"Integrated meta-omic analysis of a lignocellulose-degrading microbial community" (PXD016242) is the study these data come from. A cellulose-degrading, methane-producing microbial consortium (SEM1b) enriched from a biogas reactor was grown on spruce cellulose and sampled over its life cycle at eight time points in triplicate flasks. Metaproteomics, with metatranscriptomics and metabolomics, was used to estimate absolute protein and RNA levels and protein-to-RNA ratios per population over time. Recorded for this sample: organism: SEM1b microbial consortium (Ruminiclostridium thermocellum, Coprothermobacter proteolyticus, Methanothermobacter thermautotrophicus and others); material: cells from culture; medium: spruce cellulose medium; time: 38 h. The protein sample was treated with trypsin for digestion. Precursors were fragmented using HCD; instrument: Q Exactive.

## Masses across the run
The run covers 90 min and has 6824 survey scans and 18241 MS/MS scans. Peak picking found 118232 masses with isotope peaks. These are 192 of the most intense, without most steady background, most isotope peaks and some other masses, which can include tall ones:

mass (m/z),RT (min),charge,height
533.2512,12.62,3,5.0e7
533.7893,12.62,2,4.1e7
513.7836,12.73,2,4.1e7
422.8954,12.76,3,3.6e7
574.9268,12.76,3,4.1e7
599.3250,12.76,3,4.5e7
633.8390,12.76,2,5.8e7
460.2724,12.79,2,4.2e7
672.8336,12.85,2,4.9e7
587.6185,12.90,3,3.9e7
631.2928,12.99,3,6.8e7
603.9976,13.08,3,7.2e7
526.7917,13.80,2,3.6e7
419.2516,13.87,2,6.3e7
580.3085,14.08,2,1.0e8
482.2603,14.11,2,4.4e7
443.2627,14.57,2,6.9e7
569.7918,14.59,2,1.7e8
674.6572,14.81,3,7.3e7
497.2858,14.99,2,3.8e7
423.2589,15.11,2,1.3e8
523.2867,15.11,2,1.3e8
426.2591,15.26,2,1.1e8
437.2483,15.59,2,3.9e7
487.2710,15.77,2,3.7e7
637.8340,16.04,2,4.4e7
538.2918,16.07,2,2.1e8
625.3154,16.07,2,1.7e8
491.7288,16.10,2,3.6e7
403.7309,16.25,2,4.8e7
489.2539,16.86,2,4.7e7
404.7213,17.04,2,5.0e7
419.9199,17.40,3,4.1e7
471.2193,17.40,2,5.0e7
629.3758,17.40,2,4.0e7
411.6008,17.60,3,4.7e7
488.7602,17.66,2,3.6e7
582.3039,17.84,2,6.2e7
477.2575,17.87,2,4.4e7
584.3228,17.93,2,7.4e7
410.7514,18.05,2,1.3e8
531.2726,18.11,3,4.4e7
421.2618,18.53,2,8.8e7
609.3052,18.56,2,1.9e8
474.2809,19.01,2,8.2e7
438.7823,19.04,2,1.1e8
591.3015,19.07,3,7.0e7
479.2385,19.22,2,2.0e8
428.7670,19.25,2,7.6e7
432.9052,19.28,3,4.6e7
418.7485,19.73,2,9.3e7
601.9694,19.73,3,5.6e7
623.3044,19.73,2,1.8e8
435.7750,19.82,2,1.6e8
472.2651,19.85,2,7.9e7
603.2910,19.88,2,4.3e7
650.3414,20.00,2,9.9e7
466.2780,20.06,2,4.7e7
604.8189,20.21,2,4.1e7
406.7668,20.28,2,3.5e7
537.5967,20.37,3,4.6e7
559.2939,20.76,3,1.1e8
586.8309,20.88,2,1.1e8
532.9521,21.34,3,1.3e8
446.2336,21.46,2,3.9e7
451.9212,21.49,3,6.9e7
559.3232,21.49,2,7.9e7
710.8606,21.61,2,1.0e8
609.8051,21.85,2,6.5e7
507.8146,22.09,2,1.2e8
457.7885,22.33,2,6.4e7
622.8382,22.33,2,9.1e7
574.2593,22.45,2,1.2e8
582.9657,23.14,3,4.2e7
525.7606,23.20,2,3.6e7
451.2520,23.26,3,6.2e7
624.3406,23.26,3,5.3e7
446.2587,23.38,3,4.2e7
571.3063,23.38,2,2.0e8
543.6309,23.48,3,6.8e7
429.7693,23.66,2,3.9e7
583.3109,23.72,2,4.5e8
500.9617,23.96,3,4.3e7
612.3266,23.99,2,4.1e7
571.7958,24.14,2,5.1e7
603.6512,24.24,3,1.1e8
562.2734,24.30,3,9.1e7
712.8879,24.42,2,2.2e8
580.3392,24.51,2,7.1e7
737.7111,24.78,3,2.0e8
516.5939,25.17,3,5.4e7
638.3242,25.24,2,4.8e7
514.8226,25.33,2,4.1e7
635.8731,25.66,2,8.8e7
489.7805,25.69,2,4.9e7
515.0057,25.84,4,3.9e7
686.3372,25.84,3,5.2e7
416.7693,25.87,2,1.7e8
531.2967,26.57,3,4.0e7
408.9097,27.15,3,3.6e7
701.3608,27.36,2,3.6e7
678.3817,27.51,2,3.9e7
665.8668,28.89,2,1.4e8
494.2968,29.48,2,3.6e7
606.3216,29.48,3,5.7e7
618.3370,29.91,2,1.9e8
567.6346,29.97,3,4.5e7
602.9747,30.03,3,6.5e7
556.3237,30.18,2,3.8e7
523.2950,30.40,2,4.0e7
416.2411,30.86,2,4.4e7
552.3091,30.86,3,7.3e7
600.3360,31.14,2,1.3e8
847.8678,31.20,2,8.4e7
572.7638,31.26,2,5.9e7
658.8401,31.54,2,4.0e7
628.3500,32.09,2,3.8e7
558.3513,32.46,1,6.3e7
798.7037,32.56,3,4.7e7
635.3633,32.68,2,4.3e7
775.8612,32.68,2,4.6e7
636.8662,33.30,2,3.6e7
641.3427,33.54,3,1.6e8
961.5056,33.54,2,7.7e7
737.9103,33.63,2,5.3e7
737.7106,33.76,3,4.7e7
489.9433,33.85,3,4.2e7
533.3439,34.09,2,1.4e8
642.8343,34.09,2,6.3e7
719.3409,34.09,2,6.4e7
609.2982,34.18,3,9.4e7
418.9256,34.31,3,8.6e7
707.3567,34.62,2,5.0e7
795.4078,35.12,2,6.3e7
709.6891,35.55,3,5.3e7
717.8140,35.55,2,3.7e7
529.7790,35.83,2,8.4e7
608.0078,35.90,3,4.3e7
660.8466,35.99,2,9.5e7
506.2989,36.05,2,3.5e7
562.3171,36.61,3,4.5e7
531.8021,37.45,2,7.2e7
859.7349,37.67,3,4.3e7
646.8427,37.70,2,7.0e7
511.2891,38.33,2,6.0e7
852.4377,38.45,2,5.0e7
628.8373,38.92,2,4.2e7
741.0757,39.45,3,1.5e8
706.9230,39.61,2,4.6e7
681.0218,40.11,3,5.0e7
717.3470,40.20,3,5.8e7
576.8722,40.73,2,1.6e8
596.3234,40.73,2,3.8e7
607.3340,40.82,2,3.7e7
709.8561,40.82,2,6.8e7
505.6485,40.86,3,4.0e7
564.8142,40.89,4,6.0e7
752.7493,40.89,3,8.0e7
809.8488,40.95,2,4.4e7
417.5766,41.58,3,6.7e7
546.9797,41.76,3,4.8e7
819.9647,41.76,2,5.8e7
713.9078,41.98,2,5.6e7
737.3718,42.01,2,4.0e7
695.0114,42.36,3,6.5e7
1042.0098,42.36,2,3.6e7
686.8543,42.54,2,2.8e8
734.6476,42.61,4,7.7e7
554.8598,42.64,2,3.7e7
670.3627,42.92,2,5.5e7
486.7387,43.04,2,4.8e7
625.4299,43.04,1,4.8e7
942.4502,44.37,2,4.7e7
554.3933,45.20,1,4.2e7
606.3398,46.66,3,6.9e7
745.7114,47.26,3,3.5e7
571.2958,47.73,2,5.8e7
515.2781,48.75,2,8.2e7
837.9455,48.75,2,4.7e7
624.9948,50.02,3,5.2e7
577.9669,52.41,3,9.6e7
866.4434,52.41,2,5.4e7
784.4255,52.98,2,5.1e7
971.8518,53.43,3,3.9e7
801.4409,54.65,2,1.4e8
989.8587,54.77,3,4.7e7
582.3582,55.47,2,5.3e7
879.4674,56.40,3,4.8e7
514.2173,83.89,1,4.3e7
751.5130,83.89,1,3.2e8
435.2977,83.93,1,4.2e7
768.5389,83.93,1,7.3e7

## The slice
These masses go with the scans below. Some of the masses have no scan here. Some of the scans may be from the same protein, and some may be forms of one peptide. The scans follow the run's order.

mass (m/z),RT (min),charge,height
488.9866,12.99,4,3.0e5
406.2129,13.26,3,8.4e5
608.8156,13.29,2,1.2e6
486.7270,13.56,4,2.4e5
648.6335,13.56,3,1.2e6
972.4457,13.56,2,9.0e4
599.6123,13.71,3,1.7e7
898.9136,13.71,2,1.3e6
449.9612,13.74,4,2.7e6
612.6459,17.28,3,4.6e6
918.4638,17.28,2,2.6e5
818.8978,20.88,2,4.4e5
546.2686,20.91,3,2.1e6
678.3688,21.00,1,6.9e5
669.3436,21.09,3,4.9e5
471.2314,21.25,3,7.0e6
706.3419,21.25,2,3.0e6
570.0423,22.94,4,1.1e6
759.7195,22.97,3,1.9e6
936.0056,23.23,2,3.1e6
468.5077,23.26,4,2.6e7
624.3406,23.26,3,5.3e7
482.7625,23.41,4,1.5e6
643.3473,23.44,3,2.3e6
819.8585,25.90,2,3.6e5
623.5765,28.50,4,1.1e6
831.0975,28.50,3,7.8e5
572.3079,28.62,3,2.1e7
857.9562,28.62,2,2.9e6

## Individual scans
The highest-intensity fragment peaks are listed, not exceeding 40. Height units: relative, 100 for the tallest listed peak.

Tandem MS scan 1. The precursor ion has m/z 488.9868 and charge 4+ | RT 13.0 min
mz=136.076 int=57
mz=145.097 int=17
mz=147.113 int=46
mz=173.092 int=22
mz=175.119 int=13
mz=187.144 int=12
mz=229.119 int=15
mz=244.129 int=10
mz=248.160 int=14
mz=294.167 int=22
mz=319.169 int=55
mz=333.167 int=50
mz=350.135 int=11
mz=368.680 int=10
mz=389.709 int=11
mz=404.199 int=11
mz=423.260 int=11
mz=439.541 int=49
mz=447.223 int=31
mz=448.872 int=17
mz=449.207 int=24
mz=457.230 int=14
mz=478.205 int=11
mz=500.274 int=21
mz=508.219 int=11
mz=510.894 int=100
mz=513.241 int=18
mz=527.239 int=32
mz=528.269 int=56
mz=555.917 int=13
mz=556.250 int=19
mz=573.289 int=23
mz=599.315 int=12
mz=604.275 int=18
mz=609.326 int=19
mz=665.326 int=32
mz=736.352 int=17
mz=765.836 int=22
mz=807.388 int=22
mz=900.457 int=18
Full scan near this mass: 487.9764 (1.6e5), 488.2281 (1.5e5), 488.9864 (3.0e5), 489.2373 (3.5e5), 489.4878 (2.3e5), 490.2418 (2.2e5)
Fragment ions: 147.113: y1, 423.260: y3, 609.326: y5, 900.457: y8, 294.167: b2, 457.230: b3, 229.119: b3 2+, 528.269: b4, 665.326: b5, 333.167: b5 2+, 389.709: b6 2+, 447.223: b7 2+, 527.239: b8 2+, 604.275: b10 2+, 448.872: b11 3+, 765.836: b13 2+, 510.894: b13 3+, 500.274: a4, 350.135: internal ADY, 478.205: internal PGHAD, 136.076: imm(Y), 449.207: b11 3+ M+1
Rank 1: RHYAHIDC(+57.02)PGHADYIK
Probability correct: 0.99
Could also be: -

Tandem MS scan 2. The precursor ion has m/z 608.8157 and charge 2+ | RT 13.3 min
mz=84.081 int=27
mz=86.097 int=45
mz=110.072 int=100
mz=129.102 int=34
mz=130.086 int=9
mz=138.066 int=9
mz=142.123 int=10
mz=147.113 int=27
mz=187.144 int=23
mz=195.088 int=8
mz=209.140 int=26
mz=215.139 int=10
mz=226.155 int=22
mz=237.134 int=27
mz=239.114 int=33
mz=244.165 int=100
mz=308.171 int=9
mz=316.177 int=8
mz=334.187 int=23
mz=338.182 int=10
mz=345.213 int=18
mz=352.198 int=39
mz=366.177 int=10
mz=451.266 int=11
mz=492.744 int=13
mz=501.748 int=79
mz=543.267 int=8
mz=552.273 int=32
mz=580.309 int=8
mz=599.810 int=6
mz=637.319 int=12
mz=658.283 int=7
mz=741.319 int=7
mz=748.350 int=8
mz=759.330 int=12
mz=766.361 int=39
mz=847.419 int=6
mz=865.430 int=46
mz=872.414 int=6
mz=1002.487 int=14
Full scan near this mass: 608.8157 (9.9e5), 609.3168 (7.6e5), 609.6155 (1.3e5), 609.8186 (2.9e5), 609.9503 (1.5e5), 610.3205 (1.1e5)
Fragment ions: 147.113: y1, 244.165: y2, 345.213: y3, 637.319: y5, 766.361: y6, 865.430: y7, 1002.487: y8, 501.748: y8 2+, 552.273: y9 2+, 215.139: b2, 352.198: b3, 451.266: b4, 580.309: b5, 872.414: b7, 129.102: y1-H2O, 130.086: y1-NH3, 226.155: y2-H2O, 748.350: y6-H2O, 847.419: y7-H2O, 492.744: y8-H2O 2+, 543.267: y9-H2O 2+, 334.187: b3-H2O, 187.144: a2, 599.810: p-H2O 2+, 209.140: internal HV-CO, 237.134: internal HV, 239.114: internal TH, 338.182: internal THV, 366.177: internal HVE, 84.081: imm(K-NH3), 86.097: imm(L/I), 110.072: imm(H)
Rank 1: ITHVEYETPK
Probability correct: 0.99
Could also be: -

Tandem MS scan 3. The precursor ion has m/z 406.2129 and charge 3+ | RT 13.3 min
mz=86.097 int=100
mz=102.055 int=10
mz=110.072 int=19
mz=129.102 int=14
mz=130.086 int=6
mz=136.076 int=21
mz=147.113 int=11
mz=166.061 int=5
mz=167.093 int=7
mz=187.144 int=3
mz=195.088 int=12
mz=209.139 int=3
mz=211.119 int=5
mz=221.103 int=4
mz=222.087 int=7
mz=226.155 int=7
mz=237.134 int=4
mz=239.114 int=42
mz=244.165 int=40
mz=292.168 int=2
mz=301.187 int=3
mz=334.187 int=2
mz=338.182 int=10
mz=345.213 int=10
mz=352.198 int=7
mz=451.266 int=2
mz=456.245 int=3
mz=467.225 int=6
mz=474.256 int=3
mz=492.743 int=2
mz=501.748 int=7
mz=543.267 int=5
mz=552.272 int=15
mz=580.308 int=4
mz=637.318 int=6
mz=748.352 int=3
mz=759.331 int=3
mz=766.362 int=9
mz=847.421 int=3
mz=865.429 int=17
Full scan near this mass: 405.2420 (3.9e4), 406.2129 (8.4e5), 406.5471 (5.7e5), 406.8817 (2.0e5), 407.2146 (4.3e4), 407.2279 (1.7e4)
Same neutral mass as scan 2, at another charge and at about the same time. Recurring here: scan 2's y1, y2, y3, y5, y6, y7, y8 2+ and y9 2+.
Fragment ions: 147.113: y1, 244.165: y2, 345.213: y3, 474.256: y4, 637.318: y5, 766.362: y6, 865.429: y7, 501.748: y8 2+, 552.272: y9 2+, 352.198: b3, 451.266: b4, 580.308: b5, 129.102: y1-H2O, 130.086: y1-NH3, 226.155: y2-H2O, 456.245: y4-H2O, 748.352: y6-H2O, 847.421: y7-H2O, 492.743: y8-H2O 2+, 543.267: y9-H2O 2+, 334.187: b3-H2O, 187.144: a2, 209.139: internal HV-CO, 211.119: internal TH-CO, 221.103: internal TH-H2O, 237.134: internal HV, 239.114: internal TH, 338.182: internal THV, 467.225: internal THVE, 86.097: imm(L/I), 102.055: imm(E), 110.072: imm(H), 136.076: imm(Y)
Rank 1: ITHVEYETPK
Probability correct: 0.99
Could also be: -

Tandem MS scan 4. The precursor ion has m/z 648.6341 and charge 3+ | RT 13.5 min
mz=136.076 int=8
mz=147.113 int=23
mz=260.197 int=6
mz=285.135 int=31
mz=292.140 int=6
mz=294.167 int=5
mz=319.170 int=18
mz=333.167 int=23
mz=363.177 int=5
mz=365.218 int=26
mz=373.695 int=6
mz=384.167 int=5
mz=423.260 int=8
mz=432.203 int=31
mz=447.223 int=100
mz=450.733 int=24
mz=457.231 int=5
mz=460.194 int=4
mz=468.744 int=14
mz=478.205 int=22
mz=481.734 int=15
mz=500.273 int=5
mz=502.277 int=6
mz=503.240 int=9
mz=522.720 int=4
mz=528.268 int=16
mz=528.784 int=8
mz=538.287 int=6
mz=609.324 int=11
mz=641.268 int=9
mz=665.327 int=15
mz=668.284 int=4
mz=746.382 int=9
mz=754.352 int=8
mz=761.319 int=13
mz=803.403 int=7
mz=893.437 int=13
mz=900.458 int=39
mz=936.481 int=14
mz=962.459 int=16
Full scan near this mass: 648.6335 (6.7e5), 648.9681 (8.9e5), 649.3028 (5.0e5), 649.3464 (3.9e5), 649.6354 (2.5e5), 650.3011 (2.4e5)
Against scan 1, the neutral mass is about 9.04 Da lighter. The peaks in common include scan 1's b4, b5, b5 2+, b7 2+, y1, y3, y5 and y8. Shifted by that mass, divided by the ion's charge: scan 1's b8 2+ to 522.720, b13 2+ to 761.319.
Fragment ions: 147.113: y1, 260.197: y2, 423.260: y3, 538.287: y4, 609.324: y5, 746.382: y6, 373.695: y6 2+, 803.403: y7, 900.458: y8, 450.733: y8 2+, 294.167: b2, 457.231: b3, 528.268: b4, 665.327: b5, 333.167: b5 2+, 893.437: b7, 447.223: b7 2+, 522.720: b8 2+, 668.284: b11 2+, 761.319: b13 2+, 500.273: a4, 292.140: internal PGH, 363.177: internal PGHA, 478.205: internal PGHAD, 641.268: internal PGHADY, 136.076: imm(Y)
Rank 1: RHYAHIDC(+47.98)PGHADYIK
Probability correct: 0.90
Could also be: -

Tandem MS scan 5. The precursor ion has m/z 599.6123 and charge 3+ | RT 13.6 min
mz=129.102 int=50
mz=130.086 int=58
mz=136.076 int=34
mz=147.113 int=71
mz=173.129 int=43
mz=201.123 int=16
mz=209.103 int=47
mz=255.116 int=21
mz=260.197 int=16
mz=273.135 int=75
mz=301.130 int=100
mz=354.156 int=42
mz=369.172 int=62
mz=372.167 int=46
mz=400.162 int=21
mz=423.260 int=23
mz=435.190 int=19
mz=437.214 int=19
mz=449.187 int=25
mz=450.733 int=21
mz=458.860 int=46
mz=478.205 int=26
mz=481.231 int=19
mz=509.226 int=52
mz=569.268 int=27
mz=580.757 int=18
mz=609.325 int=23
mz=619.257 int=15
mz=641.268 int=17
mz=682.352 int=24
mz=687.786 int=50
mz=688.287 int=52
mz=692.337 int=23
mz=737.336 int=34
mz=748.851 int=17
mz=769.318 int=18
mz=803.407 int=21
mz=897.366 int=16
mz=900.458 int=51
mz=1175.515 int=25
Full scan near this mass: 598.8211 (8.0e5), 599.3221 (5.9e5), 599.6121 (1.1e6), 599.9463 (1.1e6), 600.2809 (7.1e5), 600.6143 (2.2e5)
Compared with scan 1, this peptide measures about 156.10 Da lighter. Recurring here: that scan's y1, y3, y5 and y8. Moved by the same mass, divided by the ion's charge: scan 1's b3 to 301.130 (b2 here), b4 to 372.167 (b3 here), b5 to 509.226 (b4 here), b5 2+ to 255.116 (b4 2+ here), b7 2+ to 369.172 (b6 2+ here).
Fragment ions: 147.113: y1, 260.197: y2, 423.260: y3, 609.325: y5, 803.407: y7, 900.458: y8, 450.733: y8 2+, 1175.515: y10, 748.851: y13 2+, 301.130: b2, 372.167: b3, 509.226: b4, 255.116: b4 2+, 737.336: b6, 369.172: b6 2+, 897.366: b7, 449.187: b7 2+, 687.786: b12 2+, 769.318: b13 2+, 129.102: y1-H2O, 130.086: y1-NH3, 354.156: b3-H2O, 273.135: a2, 481.231: a4, 209.103: internal AH, 437.214: internal AHID, 478.205: internal PGHAD, 641.268: internal PGHADY, 136.076: imm(Y), 688.287: b12 2+ M+1
Rank 1: HYAHIDC(+57.02)PGHADYIK
Probability correct: 0.99
Could also be: -

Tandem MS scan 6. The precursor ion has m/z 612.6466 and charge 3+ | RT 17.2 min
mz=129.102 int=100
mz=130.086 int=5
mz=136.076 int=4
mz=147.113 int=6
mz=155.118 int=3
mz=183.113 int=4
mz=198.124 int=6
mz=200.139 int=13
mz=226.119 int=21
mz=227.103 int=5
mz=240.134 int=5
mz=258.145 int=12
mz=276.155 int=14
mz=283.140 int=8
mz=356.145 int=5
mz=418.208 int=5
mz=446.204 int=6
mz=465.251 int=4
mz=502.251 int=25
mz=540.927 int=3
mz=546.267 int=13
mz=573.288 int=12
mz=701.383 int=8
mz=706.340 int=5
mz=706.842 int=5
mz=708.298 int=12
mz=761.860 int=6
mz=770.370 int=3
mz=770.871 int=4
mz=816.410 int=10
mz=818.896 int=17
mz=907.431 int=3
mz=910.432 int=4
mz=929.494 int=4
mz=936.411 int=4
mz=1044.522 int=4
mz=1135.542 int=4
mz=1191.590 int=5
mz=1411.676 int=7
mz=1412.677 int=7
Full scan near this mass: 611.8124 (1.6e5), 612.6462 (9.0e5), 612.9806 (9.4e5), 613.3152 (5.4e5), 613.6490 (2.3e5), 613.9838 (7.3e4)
Fragment ions: 147.113: y1, 276.155: y2, 502.251: y4, 573.288: y5, 701.383: y6, 816.410: y7, 929.494: y8, 465.251: y8 2+, 1044.522: y9, 1191.590: y10, 1411.676: y12, 706.340: y12 2+, 770.370: y13 2+, 818.896: y14 2+, 546.267: y14 3+, 200.139: b2, 907.431: b8, 1135.542: b10, 129.102: y1-H2O, 130.086: y1-NH3, 258.145: y2-H2O, 761.860: y13-NH3 2+, 183.113: b2-NH3, 198.124: internal PQ-CO, 226.119: internal PQ, 227.103: internal PE, 283.140: internal PQG, 356.145: internal PEE, 446.204: internal PQGY, 708.298: internal PQGYFD, 136.076: imm(Y), 706.842: y12 2+ M+1, 770.871: y13 2+ M+1, 1412.677: y12 M+1
Rank 1: AKPQGYFDIDKAPEEK
Probability correct: 0.99
Could also be: -

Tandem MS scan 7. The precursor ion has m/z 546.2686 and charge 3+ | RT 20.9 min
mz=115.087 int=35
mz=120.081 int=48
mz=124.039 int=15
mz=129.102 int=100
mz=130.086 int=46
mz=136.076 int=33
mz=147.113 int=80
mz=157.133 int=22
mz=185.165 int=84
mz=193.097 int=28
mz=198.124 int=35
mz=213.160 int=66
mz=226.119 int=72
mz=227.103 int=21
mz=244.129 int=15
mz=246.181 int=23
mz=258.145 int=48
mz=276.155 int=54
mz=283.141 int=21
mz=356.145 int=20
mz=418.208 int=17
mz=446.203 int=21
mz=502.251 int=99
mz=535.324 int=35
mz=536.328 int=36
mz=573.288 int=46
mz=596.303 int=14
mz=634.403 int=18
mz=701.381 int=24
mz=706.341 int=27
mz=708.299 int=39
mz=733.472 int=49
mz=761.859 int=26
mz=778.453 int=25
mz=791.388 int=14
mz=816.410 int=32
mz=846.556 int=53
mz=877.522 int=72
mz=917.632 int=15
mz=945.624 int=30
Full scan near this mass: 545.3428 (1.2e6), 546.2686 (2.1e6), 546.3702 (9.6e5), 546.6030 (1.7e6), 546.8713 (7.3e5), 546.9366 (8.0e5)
Against scan 6, this peptide measures about 199.13 Da lighter. Recurring here: that scan's y1, y2, y4, y5, y6, y7 and y12 2+. Moved by the same mass: scan 6's b8 to 708.299 (b6 here).
Fragment ions: 147.113: y1, 276.155: y2, 502.251: y4, 573.288: y5, 701.381: y6, 816.410: y7, 596.303: y10 2+, 706.341: y12 2+, 226.119: b2, 283.141: b3, 446.203: b4, 708.299: b6, 129.102: y1-H2O, 130.086: y1-NH3, 258.145: y2-H2O, 761.859: y13-NH3 2+, 198.124: a2, 418.208: a4, 227.103: internal PE, 244.129: internal DK, 356.145: internal PEE, 120.081: imm(F), 136.076: imm(Y)
Rank 1: PQGYFDIDKAPEEK
Probability correct: 0.99
Could also be: -

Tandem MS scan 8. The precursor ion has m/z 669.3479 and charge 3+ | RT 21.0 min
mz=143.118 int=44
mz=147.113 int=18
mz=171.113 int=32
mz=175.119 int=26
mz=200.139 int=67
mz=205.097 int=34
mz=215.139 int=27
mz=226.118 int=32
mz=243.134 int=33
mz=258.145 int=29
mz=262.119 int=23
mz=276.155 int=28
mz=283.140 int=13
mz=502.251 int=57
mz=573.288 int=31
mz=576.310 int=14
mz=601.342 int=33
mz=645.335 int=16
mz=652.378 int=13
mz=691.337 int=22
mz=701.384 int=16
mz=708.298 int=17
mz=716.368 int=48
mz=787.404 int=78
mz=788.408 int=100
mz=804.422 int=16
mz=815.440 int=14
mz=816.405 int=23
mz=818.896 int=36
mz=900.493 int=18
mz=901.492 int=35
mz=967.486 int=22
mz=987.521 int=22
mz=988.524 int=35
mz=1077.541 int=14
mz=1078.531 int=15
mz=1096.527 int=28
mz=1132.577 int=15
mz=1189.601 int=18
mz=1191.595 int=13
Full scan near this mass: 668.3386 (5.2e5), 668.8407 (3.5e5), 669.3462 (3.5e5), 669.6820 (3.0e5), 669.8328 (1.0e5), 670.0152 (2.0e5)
Compared with scan 6, this peptide measures about 170.10 Da heavier. Recurring here: scan 6's y1, y2, y4, y5, y6, y7, y10 and y14 2+. Shifted by that mass: scan 6's b8 to 1077.541 (b10 here).
Fragment ions: 147.113: y1, 276.155: y2, 502.251: y4, 573.288: y5, 701.384: y6, 816.405: y7, 1191.595: y10, 818.896: y14 2+, 171.113: b2, 652.378: b7, 815.440: b8, 1077.541: b10, 258.145: y2-H2O, 143.118: a2, 283.140: internal PQG, 708.298: internal PQGYFD
Rank 1: GLAKPQGYFDIDKAPEEK
Probability correct: 0.99
Could also be: -

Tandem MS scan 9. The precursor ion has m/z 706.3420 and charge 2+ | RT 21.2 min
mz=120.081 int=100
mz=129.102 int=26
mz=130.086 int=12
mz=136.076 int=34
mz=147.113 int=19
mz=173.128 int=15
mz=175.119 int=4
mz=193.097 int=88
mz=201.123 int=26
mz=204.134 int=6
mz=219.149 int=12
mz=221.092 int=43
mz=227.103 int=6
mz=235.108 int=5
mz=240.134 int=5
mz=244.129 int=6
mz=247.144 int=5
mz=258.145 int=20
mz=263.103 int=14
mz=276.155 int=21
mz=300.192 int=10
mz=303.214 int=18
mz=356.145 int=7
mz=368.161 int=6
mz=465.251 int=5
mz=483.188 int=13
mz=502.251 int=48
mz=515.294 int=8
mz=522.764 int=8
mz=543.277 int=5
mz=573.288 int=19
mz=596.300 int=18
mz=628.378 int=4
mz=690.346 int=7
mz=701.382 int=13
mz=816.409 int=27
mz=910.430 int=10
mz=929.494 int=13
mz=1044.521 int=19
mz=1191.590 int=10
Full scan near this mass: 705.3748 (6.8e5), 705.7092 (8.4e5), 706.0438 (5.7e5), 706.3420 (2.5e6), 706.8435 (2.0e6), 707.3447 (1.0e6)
Against scan 7, this peptide measures about 225.11 Da lighter. Shared peaks include that scan's y1, y2, y4, y5, y6, y7 and y10 2+. Shifted by that mass: scan 7's b4 to 221.092 (b2 here), b6 to 483.188 (b4 here).
Fragment ions: 147.113: y1, 276.155: y2, 502.251: y4, 573.288: y5, 701.382: y6, 816.409: y7, 929.494: y8, 465.251: y8 2+, 1044.521: y9, 522.764: y9 2+, 1191.590: y10, 596.300: y10 2+, 221.092: b2, 368.161: b3, 483.188: b4, 910.430: b8, 129.102: y1-H2O, 130.086: y1-NH3, 258.145: y2-H2O, 193.097: a2, 227.103: internal PE, 235.108: internal FD-CO, 244.129: internal DK, 263.103: internal FD, 356.145: internal PEE, 120.081: imm(F), 136.076: imm(Y)
Rank 1: GYFDIDKAPEEK
Probability correct: 0.99
Could also be: -

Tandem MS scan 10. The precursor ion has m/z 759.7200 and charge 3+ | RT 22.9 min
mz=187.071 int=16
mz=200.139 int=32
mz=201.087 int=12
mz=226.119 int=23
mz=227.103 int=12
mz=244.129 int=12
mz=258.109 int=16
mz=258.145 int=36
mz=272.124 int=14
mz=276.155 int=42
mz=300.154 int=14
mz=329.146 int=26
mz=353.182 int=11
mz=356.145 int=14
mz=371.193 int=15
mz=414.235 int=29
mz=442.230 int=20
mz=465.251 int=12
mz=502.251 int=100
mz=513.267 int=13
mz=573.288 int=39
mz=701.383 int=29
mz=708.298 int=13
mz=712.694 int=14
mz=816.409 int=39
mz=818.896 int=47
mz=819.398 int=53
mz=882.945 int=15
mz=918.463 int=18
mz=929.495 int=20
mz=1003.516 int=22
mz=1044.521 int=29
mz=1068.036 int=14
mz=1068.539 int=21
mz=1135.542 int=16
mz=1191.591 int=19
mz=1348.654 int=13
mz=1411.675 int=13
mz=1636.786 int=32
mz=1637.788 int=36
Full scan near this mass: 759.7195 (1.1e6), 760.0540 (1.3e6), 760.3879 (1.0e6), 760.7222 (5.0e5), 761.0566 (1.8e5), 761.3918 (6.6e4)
Compared with scan 8, this peptide measures about 271.12 Da heavier. The peaks in common include that scan's y2, y4, y5, y6, y7, y10 and y14 2+. Moved by the same mass: that scan's b2 to 442.230 (b5 here), b10 to 1348.654 (b13 here).
Fragment ions: 276.155: y2, 502.251: y4, 573.288: y5, 701.383: y6, 816.409: y7, 929.495: y8, 465.251: y8 2+, 1044.521: y9, 1191.591: y10, 1411.675: y12, 1636.786: y14, 818.896: y14 2+, 882.945: y15 2+, 918.463: y16 2+, 1003.516: y18 2+, 1068.036: y19 2+, 272.124: b3, 329.146: b4, 442.230: b5, 513.267: b6, 1348.654: b13, 258.145: y2-H2O, 1068.539: b11-H2O, 244.129: a3, 414.235: a5, 187.071: internal EG, 200.139: internal AK, 201.087: internal AE, 226.119: internal PQ, 227.103: internal PE, 258.109: internal AEG, 300.154: internal EGL, 356.145: internal PEE, 371.193: internal AEGL, 708.298: internal PQGYFD, 819.398: y14 2+ M+1, 1637.788: y14 M+1
Rank 1: AAEGLAKPQGYFDIDKAPEEK
Probability correct: 0.99
Could also be: -

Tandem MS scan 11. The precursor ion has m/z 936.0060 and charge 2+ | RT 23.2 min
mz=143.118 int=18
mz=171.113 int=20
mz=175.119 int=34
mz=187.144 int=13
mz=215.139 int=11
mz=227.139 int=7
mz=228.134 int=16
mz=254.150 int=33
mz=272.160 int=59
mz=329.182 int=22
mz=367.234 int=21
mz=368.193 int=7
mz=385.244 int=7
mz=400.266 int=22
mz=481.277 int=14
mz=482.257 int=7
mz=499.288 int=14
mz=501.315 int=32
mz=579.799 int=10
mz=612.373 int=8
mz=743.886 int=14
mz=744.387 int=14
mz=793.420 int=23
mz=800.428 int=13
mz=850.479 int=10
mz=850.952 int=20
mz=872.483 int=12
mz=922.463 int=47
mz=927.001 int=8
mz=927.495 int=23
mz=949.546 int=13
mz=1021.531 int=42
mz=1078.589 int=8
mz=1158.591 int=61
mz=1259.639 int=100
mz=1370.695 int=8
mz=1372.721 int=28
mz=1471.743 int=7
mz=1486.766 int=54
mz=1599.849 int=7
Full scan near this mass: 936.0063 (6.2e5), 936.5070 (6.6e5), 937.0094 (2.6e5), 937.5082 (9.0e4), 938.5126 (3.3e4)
Fragment ions: 175.119: y1, 400.266: y3, 501.315: y4, 793.420: y6, 922.463: y7, 1021.531: y8, 1158.591: y9, 579.799: y9 2+, 1259.639: y10, 1372.721: y11, 1486.766: y12, 743.886: y12 2+, 1599.849: y13, 800.428: y13 2+, 850.952: y14 2+, 171.113: b2, 272.160: b3, 385.244: b4, 499.288: b5, 612.373: b6, 850.479: b8, 949.546: b9, 1078.589: b10, 1370.695: b12, 1471.743: b13, 254.150: b3-H2O, 367.234: b4-H2O, 481.277: b5-H2O, 482.257: b5-NH3, 143.118: a2, 927.001: p-H2O 2+, 927.495: p-NH3 2+, 187.144: internal IT-CO, 215.139: internal IT, 228.134: internal IN, 329.182: internal TIN, 744.387: y12 2+ M+1
Rank 1: GITINITHVEYETPKR
Probability correct: 0.99
Could also be: -

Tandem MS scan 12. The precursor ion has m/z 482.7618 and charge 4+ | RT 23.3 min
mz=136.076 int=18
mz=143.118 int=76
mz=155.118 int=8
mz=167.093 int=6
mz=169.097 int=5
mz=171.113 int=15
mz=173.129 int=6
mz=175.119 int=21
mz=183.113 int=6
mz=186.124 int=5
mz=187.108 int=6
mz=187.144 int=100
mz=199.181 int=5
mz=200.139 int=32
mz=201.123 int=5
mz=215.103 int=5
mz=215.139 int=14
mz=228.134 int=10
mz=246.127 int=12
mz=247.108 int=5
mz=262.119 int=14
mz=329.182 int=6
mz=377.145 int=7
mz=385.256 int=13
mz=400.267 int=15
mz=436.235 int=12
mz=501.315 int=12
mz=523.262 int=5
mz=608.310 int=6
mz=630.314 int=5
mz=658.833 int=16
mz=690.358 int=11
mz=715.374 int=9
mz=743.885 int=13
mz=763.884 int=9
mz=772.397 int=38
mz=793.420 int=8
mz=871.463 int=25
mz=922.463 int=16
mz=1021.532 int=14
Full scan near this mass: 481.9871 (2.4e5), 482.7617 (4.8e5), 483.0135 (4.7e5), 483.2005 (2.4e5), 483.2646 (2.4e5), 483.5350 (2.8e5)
Against scan 11, the neutral mass is about 57.02 Da heavier. Recurring here: scan 11's b2, y1, y3, y4, y6, y7 and y8. Shifted by that mass, divided by the ion's charge: that scan's y9 2+ to 608.310, y12 2+ to 772.397.
Fragment ions: 175.119: y1, 400.267: y3, 501.315: y4, 793.420: y6, 922.463: y7, 1021.532: y8, 608.310: y9 2+, 658.833: y10 2+, 715.374: y11 2+, 772.397: y12 2+, 171.113: b2, 763.884: y12-NH3 2+, 143.118: a2, 187.144: internal IT-CO, 200.139: internal IN-CO, 215.139: internal IT, 228.134: internal IN, 329.182: internal TIN, 523.262: internal NITH(+57.02), 136.076: imm(Y)
Rank 1: GITINITH(+57.02)VEYETPKR
Probability correct: 0.85
Could also be: -

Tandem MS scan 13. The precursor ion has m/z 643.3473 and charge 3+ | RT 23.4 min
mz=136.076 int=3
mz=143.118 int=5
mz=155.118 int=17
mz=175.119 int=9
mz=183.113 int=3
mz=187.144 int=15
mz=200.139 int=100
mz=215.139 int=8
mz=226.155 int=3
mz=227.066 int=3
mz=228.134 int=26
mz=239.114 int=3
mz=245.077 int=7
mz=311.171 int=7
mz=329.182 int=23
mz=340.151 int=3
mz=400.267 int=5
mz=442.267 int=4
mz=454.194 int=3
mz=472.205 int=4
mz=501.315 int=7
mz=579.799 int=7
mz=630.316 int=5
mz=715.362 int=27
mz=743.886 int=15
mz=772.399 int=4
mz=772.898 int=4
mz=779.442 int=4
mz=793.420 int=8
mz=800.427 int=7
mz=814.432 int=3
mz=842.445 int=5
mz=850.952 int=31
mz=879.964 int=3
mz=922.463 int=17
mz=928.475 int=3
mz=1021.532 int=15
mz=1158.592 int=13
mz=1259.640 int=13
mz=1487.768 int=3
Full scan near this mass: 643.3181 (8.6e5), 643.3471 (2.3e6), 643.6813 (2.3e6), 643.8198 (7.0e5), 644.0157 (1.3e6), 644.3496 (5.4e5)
The same neutral mass as scan 12, at another charge and at about the same time. A modification may sit on another residue here, which would move the fragments between the two sites. The peaks in common include scan 12's y1, y3, y4, y6, y7 and y8.
Fragment ions: 175.119: y1, 400.267: y3, 501.315: y4, 793.420: y6, 922.463: y7, 1021.532: y8, 1158.592: y9, 579.799: y9 2+, 1259.640: y10, 630.316: y10 2+, 743.886: y12 2+, 800.427: y13 2+, 850.952: y14 2+, 228.134: b2, 329.182: b3, 442.267: b4, 842.445: y14-NH3 2+, 311.171: b3-H2O, 200.139: a2, 187.144: internal IT-CO, 215.139: internal IT, 226.155: internal PK, 239.114: internal TH, 136.076: imm(Y)
Rank 1: (+57.02)-GITINITHVEYETPKR
Probability correct: 0.70
Could also be: -

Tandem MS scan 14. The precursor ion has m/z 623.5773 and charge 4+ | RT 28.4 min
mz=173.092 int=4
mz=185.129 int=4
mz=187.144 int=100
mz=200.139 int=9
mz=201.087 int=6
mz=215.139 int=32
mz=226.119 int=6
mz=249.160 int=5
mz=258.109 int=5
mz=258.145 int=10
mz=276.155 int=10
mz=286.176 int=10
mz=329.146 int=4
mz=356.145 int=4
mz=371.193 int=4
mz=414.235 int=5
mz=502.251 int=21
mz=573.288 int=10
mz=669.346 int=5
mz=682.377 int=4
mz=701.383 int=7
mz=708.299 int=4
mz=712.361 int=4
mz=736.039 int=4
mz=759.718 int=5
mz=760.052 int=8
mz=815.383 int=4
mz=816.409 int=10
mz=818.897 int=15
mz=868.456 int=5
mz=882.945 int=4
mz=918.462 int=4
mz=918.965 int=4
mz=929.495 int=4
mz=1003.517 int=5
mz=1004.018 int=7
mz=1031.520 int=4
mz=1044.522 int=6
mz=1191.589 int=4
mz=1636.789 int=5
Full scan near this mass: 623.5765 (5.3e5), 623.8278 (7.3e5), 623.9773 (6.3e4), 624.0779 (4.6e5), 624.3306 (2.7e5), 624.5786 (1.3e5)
Compared with scan 10, this peptide measures about 214.14 Da heavier. Recurring here: scan 10's y8, y9, y10, y14, y14 2+, y15 2+, y16 2+ and y18 2+.
Fragment ions: 276.155: y2, 502.251: y4, 573.288: y5, 701.383: y6, 816.409: y7, 929.495: y8, 1044.522: y9, 1191.589: y10, 1636.789: y14, 818.897: y14 2+, 882.945: y15 2+, 918.462: y16 2+, 1003.517: y18 2+, 669.346: y18 3+, 712.361: y19 3+, 736.039: y20 3+, 759.718: y21 3+, 215.139: b2, 286.176: b3, 258.145: y2-H2O, 187.144: a2, 173.092: internal AE-CO, 185.129: internal LA, 200.139: internal AK, 201.087: internal AE, 226.119: internal PQ, 258.109: internal AEG, 329.146: internal AAEG, 356.145: internal PEE, 371.193: internal AEGL, 708.299: internal PQGYFD, 760.052: y21 3+ M+1, 918.965: y16 2+ M+1, 1004.018: y18 2+ M+1
Rank 1: TLAAEGLAKPQGYFDIDKAPEEK
Probability correct: 0.99
Could also be: -

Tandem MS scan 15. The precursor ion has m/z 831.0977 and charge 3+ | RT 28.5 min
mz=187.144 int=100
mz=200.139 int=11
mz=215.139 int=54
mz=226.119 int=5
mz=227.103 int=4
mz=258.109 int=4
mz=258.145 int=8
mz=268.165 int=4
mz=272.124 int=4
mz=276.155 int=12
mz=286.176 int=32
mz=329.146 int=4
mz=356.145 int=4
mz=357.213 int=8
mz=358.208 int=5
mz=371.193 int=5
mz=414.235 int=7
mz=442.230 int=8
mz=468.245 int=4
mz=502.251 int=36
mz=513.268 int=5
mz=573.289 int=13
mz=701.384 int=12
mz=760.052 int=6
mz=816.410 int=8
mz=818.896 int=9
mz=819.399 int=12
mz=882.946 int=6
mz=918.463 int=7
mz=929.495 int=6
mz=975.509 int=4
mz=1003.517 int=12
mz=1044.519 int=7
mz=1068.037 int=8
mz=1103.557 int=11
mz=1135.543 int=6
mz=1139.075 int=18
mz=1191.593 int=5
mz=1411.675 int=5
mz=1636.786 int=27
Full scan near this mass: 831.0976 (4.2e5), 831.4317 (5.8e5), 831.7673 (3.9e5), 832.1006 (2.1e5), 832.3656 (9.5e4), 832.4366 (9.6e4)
Same neutral mass as scan 14, in a different charge state and at about the same time. Recurring here: scan 14's y8, y9, y10, y14, y14 2+, y15 2+, y16 2+ and y18 2+.
Fragment ions: 276.155: y2, 502.251: y4, 573.289: y5, 701.384: y6, 816.410: y7, 929.495: y8, 1044.519: y9, 1191.593: y10, 1411.675: y12, 1636.786: y14, 818.896: y14 2+, 882.946: y15 2+, 918.463: y16 2+, 1003.517: y18 2+, 1068.037: y19 2+, 1103.557: y20 2+, 1139.075: y21 2+, 215.139: b2, 286.176: b3, 357.213: b4, 258.145: y2-H2O, 268.165: b3-H2O, 468.245: b5-H2O, 187.144: a2, 200.139: internal AK, 226.119: internal PQ, 227.103: internal PE, 258.109: internal AEG, 272.124: internal AAE, 329.146: internal AAEG, 356.145: internal PEE, 371.193: internal AEGL, 819.399: y14 2+ M+1
Rank 1: TLAAEGLAKPQGYFDIDKAPEEK
Probability correct: 0.99
Could also be: -

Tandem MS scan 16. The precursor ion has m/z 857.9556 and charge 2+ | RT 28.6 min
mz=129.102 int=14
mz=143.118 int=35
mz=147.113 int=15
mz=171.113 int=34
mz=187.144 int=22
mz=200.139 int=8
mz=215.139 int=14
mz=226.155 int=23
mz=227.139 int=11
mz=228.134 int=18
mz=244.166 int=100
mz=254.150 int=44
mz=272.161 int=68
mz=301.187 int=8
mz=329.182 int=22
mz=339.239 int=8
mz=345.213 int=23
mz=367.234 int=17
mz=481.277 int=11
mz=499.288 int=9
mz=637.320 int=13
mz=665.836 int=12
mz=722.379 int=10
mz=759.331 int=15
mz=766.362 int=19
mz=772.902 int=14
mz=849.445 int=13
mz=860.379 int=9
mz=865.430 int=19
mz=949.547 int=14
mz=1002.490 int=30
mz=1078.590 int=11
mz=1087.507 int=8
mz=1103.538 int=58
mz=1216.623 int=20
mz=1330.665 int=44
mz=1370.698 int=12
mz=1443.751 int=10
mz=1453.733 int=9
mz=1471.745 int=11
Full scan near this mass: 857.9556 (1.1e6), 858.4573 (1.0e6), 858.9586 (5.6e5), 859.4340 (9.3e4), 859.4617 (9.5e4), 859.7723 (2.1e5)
Compared with scan 11, the neutral mass is about 156.10 Da lighter. Shared peaks include that scan's b2, b3, b5, b9, b10, b12 and b13. Shifted by that mass: that scan's y3 to 244.166 (y2 here), y4 to 345.213 (y3 here), y6 to 637.320 (y5 here), y7 to 766.362 (y6 here), y8 to 865.430 (y7 here).
Fragment ions: 147.113: y1, 244.166: y2, 345.213: y3, 637.320: y5, 766.362: y6, 865.430: y7, 1002.490: y8, 1103.538: y9, 1216.623: y10, 1330.665: y11, 665.836: y11 2+, 1443.751: y12, 722.379: y12 2+, 772.902: y13 2+, 171.113: b2, 272.161: b3, 499.288: b5, 949.547: b9, 1078.590: b10, 1370.698: b12, 1471.745: b13, 129.102: y1-H2O, 226.155: y2-H2O, 227.139: y2-NH3, 254.150: b3-H2O, 367.234: b4-H2O, 481.277: b5-H2O, 1453.733: b13-H2O, 143.118: a2, 849.445: p-NH3 2+, 187.144: internal IT-CO, 200.139: internal IN-CO, 215.139: internal IT, 228.134: internal IN, 329.182: internal TIN
Rank 1: GITINITHVEYETPK
Probability correct: 0.99
Could also be: -

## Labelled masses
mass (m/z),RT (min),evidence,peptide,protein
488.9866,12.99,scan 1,RHYAHIDC(+57.02)PGHADYIK,tuf
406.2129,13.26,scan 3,ITHVEYETPK,tuf
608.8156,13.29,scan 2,ITHVEYETPK,tuf
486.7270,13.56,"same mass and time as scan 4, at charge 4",RHYAHIDC(+47.98)PGHADYIK,tuf
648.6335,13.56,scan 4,RHYAHIDC(+47.98)PGHADYIK,tuf
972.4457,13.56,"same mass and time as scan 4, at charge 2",RHYAHIDC(+47.98)PGHADYIK,tuf
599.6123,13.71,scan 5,HYAHIDC(+57.02)PGHADYIK,tuf
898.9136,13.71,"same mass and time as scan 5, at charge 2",HYAHIDC(+57.02)PGHADYIK,tuf
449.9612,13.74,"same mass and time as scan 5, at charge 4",HYAHIDC(+57.02)PGHADYIK,tuf
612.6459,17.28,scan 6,AKPQGYFDIDKAPEEK,tuf
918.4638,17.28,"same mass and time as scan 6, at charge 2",AKPQGYFDIDKAPEEK,tuf
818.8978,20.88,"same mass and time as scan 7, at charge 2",PQGYFDIDKAPEEK,tuf
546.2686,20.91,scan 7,PQGYFDIDKAPEEK,tuf
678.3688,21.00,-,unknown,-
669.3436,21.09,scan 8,GLAKPQGYFDIDKAPEEK,tuf
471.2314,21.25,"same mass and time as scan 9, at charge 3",GYFDIDKAPEEK,tuf
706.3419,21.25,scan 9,GYFDIDKAPEEK,tuf
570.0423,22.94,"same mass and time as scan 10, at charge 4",AAEGLAKPQGYFDIDKAPEEK,tuf
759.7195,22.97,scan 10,AAEGLAKPQGYFDIDKAPEEK,tuf
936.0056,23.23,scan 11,GITINITHVEYETPKR,tuf
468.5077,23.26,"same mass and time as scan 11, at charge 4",GITINITHVEYETPKR,tuf
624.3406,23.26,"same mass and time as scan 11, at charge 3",GITINITHVEYETPKR,tuf
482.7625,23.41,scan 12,GITINITH(+57.02)VEYETPKR,tuf
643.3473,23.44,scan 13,(+57.02)-GITINITHVEYETPKR (uncertain),"tuf, if the peptide is right"
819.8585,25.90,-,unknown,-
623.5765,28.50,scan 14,TLAAEGLAKPQGYFDIDKAPEEK,tuf
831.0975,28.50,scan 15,TLAAEGLAKPQGYFDIDKAPEEK,tuf
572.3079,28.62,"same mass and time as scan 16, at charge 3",GITINITHVEYETPK,tuf
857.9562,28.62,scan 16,GITINITHVEYETPK,tuf

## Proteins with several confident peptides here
- Scans 1, 2, 3, 4, 5, 6, 7, 8, 9, 10, 11, 12, 14, 15 and 16: 11 peptides of Elongation factor Tu (tuf, B5Y989, Coprothermobacter proteolyticus). These scans cover residues 35-57 and 60-90 of its 405 residues. Scan 13 may belong here too.